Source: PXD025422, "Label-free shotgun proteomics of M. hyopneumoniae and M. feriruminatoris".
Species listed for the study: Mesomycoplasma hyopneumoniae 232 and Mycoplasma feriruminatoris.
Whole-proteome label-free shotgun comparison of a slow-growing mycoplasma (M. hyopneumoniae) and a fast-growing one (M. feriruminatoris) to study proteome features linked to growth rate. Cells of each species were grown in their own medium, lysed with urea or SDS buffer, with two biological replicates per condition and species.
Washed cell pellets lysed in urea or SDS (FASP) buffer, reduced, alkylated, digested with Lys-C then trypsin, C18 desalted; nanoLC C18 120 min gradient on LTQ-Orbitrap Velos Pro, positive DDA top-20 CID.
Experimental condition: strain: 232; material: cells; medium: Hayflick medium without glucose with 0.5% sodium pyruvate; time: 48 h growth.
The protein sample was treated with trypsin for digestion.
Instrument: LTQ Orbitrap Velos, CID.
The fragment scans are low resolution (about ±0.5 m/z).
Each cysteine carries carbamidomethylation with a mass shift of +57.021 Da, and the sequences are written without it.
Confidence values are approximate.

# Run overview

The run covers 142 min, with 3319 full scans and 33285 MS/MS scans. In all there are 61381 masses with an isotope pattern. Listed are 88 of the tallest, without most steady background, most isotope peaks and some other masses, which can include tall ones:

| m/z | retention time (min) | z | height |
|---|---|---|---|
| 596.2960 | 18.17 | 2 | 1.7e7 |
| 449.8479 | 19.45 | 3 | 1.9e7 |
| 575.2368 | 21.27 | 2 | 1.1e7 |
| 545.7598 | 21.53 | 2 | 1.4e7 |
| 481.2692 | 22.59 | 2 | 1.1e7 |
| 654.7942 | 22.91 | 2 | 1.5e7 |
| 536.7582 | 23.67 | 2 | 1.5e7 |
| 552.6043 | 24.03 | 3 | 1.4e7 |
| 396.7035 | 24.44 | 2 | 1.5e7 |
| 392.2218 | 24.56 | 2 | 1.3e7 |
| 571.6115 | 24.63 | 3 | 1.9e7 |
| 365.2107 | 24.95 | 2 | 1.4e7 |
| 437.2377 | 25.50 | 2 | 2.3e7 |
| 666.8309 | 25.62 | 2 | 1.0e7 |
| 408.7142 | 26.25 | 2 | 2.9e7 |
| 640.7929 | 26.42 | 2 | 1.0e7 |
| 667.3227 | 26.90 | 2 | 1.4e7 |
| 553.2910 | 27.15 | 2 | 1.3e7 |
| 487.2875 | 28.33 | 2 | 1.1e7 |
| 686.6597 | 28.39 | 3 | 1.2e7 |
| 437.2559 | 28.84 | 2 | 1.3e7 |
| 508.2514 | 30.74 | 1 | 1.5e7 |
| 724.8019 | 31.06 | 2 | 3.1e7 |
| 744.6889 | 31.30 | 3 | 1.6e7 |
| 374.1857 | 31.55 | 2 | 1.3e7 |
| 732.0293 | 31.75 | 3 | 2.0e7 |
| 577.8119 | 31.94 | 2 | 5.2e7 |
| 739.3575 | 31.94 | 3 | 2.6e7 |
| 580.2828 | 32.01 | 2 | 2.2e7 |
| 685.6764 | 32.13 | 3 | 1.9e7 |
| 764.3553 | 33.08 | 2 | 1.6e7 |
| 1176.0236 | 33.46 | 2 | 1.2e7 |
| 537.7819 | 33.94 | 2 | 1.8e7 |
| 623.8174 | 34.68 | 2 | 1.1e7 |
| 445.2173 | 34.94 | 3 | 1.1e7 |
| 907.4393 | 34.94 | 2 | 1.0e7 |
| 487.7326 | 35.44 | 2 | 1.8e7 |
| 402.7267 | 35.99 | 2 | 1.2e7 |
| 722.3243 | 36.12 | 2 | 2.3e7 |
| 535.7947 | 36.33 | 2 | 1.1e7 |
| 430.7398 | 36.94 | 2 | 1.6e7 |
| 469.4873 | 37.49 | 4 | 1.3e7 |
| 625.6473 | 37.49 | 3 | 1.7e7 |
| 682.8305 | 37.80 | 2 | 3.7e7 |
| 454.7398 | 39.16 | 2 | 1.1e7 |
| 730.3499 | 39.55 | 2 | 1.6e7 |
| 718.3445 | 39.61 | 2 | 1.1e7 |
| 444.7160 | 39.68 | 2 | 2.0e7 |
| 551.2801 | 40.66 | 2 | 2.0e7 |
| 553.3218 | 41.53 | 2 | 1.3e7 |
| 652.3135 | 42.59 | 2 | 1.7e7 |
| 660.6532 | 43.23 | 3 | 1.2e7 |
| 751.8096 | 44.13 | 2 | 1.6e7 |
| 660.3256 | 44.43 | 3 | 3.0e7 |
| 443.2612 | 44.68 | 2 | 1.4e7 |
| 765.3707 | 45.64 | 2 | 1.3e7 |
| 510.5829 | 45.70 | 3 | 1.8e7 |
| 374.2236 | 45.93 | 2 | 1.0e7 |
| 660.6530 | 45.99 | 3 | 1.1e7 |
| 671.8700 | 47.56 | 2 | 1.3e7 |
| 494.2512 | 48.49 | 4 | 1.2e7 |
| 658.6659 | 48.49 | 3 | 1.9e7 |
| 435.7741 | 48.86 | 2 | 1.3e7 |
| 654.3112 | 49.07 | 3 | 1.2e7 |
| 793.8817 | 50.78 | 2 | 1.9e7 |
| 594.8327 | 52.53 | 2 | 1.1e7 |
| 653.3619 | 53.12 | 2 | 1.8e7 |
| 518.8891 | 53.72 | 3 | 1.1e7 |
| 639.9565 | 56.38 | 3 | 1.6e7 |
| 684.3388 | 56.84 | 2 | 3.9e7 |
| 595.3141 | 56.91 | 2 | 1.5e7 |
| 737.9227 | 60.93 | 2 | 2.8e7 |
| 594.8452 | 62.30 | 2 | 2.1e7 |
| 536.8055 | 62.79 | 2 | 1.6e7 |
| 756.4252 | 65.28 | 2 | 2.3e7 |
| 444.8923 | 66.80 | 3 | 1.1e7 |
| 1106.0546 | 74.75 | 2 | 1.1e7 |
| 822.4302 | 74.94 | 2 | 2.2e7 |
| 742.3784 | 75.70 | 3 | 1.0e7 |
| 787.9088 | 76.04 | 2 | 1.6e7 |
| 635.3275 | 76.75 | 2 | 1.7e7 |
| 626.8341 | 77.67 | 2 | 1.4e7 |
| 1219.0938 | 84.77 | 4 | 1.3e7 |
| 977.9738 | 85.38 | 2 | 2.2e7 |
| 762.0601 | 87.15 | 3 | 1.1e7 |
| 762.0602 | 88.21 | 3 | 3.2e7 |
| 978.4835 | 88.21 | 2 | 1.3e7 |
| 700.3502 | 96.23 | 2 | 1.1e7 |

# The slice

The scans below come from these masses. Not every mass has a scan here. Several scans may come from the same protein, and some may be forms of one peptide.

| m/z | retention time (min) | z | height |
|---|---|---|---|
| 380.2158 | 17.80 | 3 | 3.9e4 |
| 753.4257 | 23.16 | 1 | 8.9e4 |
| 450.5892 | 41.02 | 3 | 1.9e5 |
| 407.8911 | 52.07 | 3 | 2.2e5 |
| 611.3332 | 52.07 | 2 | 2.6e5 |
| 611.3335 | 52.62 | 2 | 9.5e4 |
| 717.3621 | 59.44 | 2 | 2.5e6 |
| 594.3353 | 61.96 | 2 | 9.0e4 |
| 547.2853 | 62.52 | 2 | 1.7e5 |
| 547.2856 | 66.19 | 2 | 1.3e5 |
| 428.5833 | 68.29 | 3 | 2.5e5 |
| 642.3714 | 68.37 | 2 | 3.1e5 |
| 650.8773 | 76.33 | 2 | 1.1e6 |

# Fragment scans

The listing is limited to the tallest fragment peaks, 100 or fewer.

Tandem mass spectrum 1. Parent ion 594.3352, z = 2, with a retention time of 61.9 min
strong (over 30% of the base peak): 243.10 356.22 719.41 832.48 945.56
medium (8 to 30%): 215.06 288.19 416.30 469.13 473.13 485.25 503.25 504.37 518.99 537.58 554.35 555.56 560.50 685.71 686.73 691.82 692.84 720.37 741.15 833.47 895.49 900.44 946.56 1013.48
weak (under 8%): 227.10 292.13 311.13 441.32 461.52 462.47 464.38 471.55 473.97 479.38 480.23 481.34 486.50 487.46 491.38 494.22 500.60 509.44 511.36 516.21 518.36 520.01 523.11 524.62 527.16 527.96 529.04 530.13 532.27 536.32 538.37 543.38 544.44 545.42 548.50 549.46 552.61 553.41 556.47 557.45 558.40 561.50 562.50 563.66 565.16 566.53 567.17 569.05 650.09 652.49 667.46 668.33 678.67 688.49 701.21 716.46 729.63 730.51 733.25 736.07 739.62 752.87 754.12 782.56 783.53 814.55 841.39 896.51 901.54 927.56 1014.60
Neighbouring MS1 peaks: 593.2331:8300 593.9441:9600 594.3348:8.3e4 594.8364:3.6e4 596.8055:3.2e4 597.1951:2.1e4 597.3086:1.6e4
Best match: IEILESSQIR
Assignment confidence: 98%
Close rivals: n/a
Fragment assignments:
215.06	a2
243.10	b2
288.19	y2
356.22	b3
416.30	y3
441.32	a4
485.25	y4-H2O
503.25	y4
504.37	y4 M+1
667.46	b6-H2O
719.41	y6
720.37	y6 M+1
832.48	y7
833.47	y7 M+1
900.44	b8
901.54	b8 M+1
927.56	y8-H2O
945.56	y8
946.56	y8 M+1
1013.48	b9

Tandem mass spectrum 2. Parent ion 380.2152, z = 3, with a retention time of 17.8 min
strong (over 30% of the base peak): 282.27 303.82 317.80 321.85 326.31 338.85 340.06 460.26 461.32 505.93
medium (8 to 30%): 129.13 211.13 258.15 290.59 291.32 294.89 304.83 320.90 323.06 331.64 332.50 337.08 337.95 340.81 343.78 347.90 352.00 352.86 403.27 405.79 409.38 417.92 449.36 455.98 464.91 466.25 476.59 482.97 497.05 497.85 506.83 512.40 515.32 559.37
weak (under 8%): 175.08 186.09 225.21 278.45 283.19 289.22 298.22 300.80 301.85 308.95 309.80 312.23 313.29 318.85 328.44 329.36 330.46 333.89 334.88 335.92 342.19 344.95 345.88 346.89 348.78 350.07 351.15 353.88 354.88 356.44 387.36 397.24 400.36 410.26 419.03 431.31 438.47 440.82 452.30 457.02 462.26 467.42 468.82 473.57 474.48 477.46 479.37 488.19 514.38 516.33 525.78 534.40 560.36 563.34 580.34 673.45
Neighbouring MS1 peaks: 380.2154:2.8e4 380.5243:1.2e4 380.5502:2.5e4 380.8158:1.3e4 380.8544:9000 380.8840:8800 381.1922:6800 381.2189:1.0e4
Best match: KISHNVGVER
Assignment confidence: 99%
Close rivals: n/a
Fragment assignments:
175.08	y1
290.59	b5++
337.08	y6++
403.27	y3
405.79	y7++
460.26	y4
461.32	y4 M+1
466.25	b4
467.42	b4 M+1
482.97	b9++
505.93	y9++
559.37	y5
560.36	y5 M+1
580.34	b5
673.45	y6

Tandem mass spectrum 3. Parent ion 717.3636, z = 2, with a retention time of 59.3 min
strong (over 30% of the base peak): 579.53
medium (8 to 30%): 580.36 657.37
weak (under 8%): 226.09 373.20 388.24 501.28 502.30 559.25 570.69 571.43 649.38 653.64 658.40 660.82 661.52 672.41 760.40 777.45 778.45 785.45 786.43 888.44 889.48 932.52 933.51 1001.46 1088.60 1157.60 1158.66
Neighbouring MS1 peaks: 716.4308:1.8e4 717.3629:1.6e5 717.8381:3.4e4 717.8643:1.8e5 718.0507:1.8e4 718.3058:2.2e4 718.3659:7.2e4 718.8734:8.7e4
Best match: LYPQFQPGDNVR
Assignment confidence: 99%
Close rivals: n/a
Fragment assignments:
388.24	y3
579.53	y10++
649.38	b5
657.37	y6
658.40	y6 M+1
760.40	b6-NH3
777.45	b6
778.45	b6 M+1
785.45	y7
786.43	y7 M+1
932.52	y8
933.51	y8 M+1
1157.60	y10
1158.66	y10 M+1

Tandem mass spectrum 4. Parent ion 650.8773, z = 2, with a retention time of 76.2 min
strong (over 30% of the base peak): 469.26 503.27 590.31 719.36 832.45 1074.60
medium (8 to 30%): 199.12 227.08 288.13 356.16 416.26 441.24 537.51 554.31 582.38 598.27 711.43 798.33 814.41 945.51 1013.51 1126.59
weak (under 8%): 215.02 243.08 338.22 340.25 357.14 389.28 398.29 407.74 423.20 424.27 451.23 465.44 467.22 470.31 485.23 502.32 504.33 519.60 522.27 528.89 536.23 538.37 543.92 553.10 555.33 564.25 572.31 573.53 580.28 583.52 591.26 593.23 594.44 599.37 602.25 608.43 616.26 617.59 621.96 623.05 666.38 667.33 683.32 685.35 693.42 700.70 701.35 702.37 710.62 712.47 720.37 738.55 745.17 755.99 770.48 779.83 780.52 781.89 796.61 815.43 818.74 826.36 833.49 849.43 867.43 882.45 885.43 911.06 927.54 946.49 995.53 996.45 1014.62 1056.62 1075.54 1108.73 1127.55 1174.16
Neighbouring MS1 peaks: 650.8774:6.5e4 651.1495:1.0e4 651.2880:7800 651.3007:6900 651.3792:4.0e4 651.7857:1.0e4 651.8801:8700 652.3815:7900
Compared with scan 1, the neutral mass is about 113.08 Da heavier. Shared peaks include scan 1's y2, y3, y4, y6, y7 and y8. Shifted by that mass: scan 1's b2 to 356.16 (b3 here), b3 to 469.26 (b4 here), b8 to 1013.51 (b9 here), b9 to 1126.59 (b10 here).
Best match: LIEILESSQIR
Assignment confidence: 99%
Close rivals: n/a
Fragment assignments:
199.12	a2
227.08	b2
288.13	y2
338.22	b3-H2O
356.16	b3
357.14	b3 M+1
416.26	y3
441.24	a4
451.23	b4-H2O
469.26	b4
470.31	b4 M+1
485.23	y4-H2O
503.27	y4
504.33	y4 M+1
554.31	a5
564.25	b5-H2O
572.31	y5-H2O
582.38	b5
583.52	b5 M+1
590.31	y5
591.26	y5 M+1
594.44	y10++
701.35	y6-H2O
711.43	b6
712.47	b6 M+1
719.36	y6
720.37	y6 M+1
780.52	b7-H2O
798.33	b7
814.41	y7-H2O
832.45	y7
833.49	y7 M+1
867.43	b8-H2O
885.43	b8
927.54	y8-H2O
945.51	y8
946.49	y8 M+1
995.53	b9-H2O
1013.51	b9
1014.62	b9 M+1
1056.62	y9-H2O
1074.60	y9
1075.54	y9 M+1
1126.59	b10
1127.55	b10 M+1

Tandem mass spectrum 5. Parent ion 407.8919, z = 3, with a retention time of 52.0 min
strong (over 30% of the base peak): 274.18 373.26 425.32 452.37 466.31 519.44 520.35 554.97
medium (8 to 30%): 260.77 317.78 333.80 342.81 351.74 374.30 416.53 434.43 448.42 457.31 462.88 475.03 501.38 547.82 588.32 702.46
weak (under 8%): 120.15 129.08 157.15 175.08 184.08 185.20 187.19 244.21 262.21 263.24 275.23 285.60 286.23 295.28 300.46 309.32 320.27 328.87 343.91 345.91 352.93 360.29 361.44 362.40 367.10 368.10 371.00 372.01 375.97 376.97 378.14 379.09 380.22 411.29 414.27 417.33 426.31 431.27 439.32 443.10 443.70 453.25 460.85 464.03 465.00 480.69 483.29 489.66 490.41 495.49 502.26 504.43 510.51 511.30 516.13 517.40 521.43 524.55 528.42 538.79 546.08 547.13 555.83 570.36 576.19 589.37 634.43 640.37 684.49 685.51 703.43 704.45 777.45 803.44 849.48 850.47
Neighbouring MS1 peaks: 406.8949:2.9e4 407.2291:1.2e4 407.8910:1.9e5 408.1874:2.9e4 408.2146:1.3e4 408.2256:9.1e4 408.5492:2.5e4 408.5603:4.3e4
Best match: KN(deam)GLSSNFVVR
Assignment confidence: 98%
Close rivals: n/a
Fragment assignments:
120.15	imm. F
175.08	y1
244.21	b2
260.77	y4++
274.18	y2
317.78	y5++
342.81	b7-H2O++
351.74	b7++
373.26	y3
374.30	y3 M+1
414.27	b4
425.32	b8++
452.37	y8-H2O++
475.03	b9++
501.38	b5
502.26	b5 M+1
520.35	y4
521.43	y4 M+1
588.32	b6
589.37	b6 M+1
634.43	y5
702.46	b7
849.48	b8
850.47	b8 M+1

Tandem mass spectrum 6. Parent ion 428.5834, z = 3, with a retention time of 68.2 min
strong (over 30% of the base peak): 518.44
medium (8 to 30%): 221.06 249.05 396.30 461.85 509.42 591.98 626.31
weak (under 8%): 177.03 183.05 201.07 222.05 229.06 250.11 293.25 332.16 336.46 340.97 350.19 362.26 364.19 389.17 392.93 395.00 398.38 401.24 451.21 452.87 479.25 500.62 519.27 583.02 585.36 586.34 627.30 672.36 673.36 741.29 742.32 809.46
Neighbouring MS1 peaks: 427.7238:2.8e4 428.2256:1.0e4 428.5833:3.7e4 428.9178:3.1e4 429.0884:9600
Best match: TFLLHSPLVEK
Assignment confidence: 99%
Close rivals: n/a
Fragment assignments:
221.06	a2
249.05	b2
396.30	y7-H2O++
452.87	y8-H2O++
461.85	y8++
509.42	y9-H2O++
518.44	y9++
583.02	y10-H2O++
585.36	y5
586.34	y5 M+1
591.98	y10++
672.36	y6
673.36	y6 M+1

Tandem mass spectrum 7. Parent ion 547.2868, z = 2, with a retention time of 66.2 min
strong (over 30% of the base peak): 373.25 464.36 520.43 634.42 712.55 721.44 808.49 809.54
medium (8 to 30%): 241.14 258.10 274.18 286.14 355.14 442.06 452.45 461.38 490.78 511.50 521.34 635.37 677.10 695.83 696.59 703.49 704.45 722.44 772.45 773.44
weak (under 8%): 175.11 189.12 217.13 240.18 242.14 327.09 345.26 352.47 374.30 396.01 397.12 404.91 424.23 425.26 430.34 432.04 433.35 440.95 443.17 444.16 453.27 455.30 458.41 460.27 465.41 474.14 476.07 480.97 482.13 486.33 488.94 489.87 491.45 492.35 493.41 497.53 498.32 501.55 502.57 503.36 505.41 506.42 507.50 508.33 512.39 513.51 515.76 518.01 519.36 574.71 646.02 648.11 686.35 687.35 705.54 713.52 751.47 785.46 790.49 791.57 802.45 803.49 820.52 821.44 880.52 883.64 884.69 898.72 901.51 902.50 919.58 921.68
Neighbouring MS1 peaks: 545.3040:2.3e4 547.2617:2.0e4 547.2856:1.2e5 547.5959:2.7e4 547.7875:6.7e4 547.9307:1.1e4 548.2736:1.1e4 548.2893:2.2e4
Relative to scan 5, the neutral mass is about 128.09 Da lighter. Shared peaks include that scan's y1, y2, y4 and y5. Shifted by that mass: scan 5's b4 to 286.14 (b3 here), b6 to 460.27 (b5 here).
Best match: N(deam)GLSSNFVVR
Assignment confidence: 98%
Close rivals: n/a
Fragment assignments:
175.11	y1
258.10	a3
274.18	y2
286.14	b3
345.26	a4
355.14	b4-H2O
373.25	b4 or y3
452.45	y8-H2O++
460.27	b5
461.38	y8++
520.43	y4
521.34	y4 M+1
634.42	y5
635.37	y5 M+1
703.49	y6-H2O or b7-H2O
721.44	y6
722.44	y6 M+1
790.49	y7-H2O
791.57	y7-H2O M+1
802.45	b8-H2O
803.49	b8-NH3
808.49	y7
809.54	y7 M+1
820.52	b8
821.44	b8 M+1
901.51	b9-H2O
919.58	b9

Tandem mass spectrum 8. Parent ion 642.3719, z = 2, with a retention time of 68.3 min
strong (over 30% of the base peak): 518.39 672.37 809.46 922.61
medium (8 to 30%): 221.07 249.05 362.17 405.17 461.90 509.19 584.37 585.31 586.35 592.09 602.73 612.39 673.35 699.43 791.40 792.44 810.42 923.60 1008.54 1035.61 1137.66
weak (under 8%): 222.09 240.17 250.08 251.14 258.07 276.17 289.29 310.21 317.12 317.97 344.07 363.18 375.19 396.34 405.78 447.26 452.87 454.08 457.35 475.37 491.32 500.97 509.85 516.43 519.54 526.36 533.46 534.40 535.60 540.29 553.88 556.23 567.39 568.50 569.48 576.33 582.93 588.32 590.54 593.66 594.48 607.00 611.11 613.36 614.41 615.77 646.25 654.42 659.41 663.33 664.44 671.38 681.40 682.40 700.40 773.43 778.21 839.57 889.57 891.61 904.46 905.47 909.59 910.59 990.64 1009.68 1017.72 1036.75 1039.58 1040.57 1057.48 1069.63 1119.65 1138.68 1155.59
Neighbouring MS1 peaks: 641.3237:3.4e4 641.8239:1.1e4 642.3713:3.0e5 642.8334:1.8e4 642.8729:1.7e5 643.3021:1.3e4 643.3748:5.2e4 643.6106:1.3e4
The same neutral mass as scan 6, in a different charge state and at about the same time. Recurring here: scan 6's b2, y5, y6, y8++, y9++ and y10++.
Best match: TFLLHSPLVEK
Assignment confidence: 99%
Close rivals: n/a
Fragment assignments:
221.07	a2
249.05	b2
276.17	y2
362.17	b3
363.18	b3 M+1
375.19	y3
405.17	y7++
447.26	a4
457.35	b4-H2O
461.90	y8++
475.37	b4
518.39	y9++
567.39	y5-H2O
568.50	y5-H2O M+1
584.37	a5
585.31	y5
586.35	y5 M+1
592.09	y10++
612.39	b5
613.36	b5 M+1
654.42	y6-H2O
672.37	y6
673.35	y6 M+1
681.40	b6-H2O
682.40	b6-H2O M+1
699.43	b6
700.40	b6 M+1
791.40	y7-H2O
809.46	y7
810.42	y7 M+1
904.46	y8-H2O
909.59	b8
910.59	b8 M+1
922.61	y8
923.60	y8 M+1
990.64	b9-H2O
1008.54	b9
1009.68	b9 M+1
1035.61	y9
1036.75	y9 M+1
1119.65	b10-H2O
1137.66	b10
1138.68	b10 M+1

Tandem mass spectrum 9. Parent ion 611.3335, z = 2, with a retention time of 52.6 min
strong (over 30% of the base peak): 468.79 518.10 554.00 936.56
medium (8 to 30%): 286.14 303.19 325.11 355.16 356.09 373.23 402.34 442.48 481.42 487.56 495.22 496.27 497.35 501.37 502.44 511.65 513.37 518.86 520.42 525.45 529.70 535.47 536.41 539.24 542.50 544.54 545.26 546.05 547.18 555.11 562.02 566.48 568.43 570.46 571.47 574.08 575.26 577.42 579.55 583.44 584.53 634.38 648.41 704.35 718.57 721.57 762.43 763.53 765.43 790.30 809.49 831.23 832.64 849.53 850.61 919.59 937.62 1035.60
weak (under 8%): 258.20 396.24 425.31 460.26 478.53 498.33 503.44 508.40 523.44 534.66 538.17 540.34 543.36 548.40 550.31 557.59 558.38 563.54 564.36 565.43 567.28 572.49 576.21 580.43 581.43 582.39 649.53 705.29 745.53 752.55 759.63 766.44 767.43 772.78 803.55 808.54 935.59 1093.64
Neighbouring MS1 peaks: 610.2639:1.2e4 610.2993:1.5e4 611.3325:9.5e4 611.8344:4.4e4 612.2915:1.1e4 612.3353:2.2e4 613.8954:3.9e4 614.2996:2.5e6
Compared with scan 7, the neutral mass is about 128.09 Da heavier. Recurring here: scan 7's b3 and b5. Moved by the same mass: scan 7's y1 to 303.19 (y2 here), y2 to 402.34 (y3 here), y4 to 648.41 (y5 here), y5 to 762.43 (y6 here), y6 to 849.53 (y7 here).
Best match: N(deam)GLSSNFVVRK
Assignment confidence: 98%
Close rivals: n/a
Fragment assignments:
258.20	a3
286.14	b3
303.19	y2
355.16	b4-H2O
356.09	b4-NH3
373.23	b4
402.34	y3
425.31	y7++
460.26	b5
468.79	y8++
501.37	y4
525.45	y9++
554.00	y10++
648.41	y5
649.53	y5 M+1
745.53	y6-NH3
762.43	y6
763.53	y6 M+1
849.53	y7
850.61	y7 M+1
919.59	b9 or y8-NH3
936.56	y8
937.62	y8 M+1

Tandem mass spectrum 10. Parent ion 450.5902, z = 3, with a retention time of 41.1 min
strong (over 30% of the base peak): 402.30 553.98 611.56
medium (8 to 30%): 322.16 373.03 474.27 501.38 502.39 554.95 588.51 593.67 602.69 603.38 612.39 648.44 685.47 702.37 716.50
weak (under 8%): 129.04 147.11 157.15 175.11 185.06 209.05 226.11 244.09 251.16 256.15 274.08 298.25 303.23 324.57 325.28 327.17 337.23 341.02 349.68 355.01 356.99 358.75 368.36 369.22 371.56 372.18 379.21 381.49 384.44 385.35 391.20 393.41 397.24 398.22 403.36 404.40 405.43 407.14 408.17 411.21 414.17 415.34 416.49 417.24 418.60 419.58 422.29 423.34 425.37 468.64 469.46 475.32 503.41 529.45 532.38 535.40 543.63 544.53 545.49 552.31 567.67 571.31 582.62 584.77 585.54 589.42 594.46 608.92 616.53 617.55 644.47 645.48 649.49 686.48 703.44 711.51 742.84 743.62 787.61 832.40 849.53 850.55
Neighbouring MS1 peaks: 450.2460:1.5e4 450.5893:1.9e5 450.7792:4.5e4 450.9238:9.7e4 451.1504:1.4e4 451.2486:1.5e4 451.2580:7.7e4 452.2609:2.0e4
Relative to scan 5, the neutral mass is about 128.09 Da heavier. The peaks in common include scan 5's b2, b4 and b7. Shifted by that mass: that scan's y1 to 303.23 (y2 here), y2 to 402.30 (y3 here), y3 to 501.38 (y4 here), y4 to 648.44 (y5 here).
Best match: KN(deam)GLSSNFVVRK
Assignment confidence: 99%
Close rivals: n/a
Fragment assignments:
147.11	y1
244.09	b2
303.23	y2
402.30	y3
403.36	y3 M+1
414.17	b4
501.38	y4
502.39	y4 M+1
553.98	y10++
593.67	b11-H2O++ or b11-NH3++
602.69	b11++ or y11-H2O++
611.56	y11++
648.44	y5
649.49	y5 M+1
702.37	b7
703.44	b7 M+1

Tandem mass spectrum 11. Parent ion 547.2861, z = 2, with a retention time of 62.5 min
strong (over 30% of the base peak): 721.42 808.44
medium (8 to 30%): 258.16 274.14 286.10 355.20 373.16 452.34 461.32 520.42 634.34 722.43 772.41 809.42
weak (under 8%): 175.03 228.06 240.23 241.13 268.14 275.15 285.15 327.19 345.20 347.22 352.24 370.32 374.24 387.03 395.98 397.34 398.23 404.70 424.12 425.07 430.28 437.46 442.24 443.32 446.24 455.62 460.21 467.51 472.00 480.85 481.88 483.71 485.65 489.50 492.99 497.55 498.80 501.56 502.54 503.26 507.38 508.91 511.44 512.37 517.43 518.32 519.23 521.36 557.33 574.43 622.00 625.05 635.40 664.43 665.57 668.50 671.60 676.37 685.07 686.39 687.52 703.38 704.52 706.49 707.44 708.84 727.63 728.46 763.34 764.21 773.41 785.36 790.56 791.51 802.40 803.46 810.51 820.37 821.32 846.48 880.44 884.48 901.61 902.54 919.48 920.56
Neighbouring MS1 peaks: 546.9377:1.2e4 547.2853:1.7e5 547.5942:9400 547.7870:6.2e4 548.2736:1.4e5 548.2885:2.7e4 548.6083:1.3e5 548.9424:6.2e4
Same precursor as scan 7, but 4 min earlier. Recurring here: that scan's b9, y1, y2, y4, y5, y6, y7 and y8++.
Best match: N(deam)GLSSNFVVR
Assignment confidence: 98%
Close rivals: n/a
Fragment assignments:
175.03	y1
258.16	a3
274.14	y2
286.10	b3
355.20	b4-H2O or y3-H2O
373.16	b4 or y3
442.24	b5-H2O
452.34	y8-H2O++
460.21	b5
461.32	y8++
503.26	y4-NH3
520.42	y4
521.36	y4 M+1
634.34	y5
635.40	y5 M+1
721.42	y6
722.43	y6 M+1
802.40	b8-H2O
808.44	y7
809.42	y7 M+1
820.37	b8
821.32	b8 M+1
919.48	b9
920.56	b9 M+1

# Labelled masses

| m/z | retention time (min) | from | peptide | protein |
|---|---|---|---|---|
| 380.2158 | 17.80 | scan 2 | KISHNVGVER | rplS |
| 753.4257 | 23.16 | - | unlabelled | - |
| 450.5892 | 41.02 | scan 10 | KN(deam)GLSSNFVVRK | rplS |
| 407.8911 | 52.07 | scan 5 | KN(deam)GLSSNFVVR | rplS |
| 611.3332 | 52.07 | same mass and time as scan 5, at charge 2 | KN(deam)GLSSNFVVR | rplS |
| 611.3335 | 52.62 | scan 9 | N(deam)GLSSNFVVRK | rplS |
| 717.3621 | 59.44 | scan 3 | LYPQFQPGDNVR | rplS |
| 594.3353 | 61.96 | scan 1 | IEILESSQIR | rplS |
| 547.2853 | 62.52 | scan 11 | N(deam)GLSSNFVVR | rplS |
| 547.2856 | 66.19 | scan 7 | N(deam)GLSSNFVVR | rplS |
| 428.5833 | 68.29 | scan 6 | TFLLHSPLVEK | rplS |
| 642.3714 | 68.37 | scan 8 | TFLLHSPLVEK | rplS |
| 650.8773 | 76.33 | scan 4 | LIEILESSQIR | rplS |

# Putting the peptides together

- Scans 1, 2, 3, 4, 5, 6, 7, 8, 9, 10 and 11: 9 peptides of Large ribosomal subunit protein bL19 (rplS, Q601V5, Mesomycoplasma hyopneumoniae). These scans cover residues 5-27 and 52-83 of its 121 residues.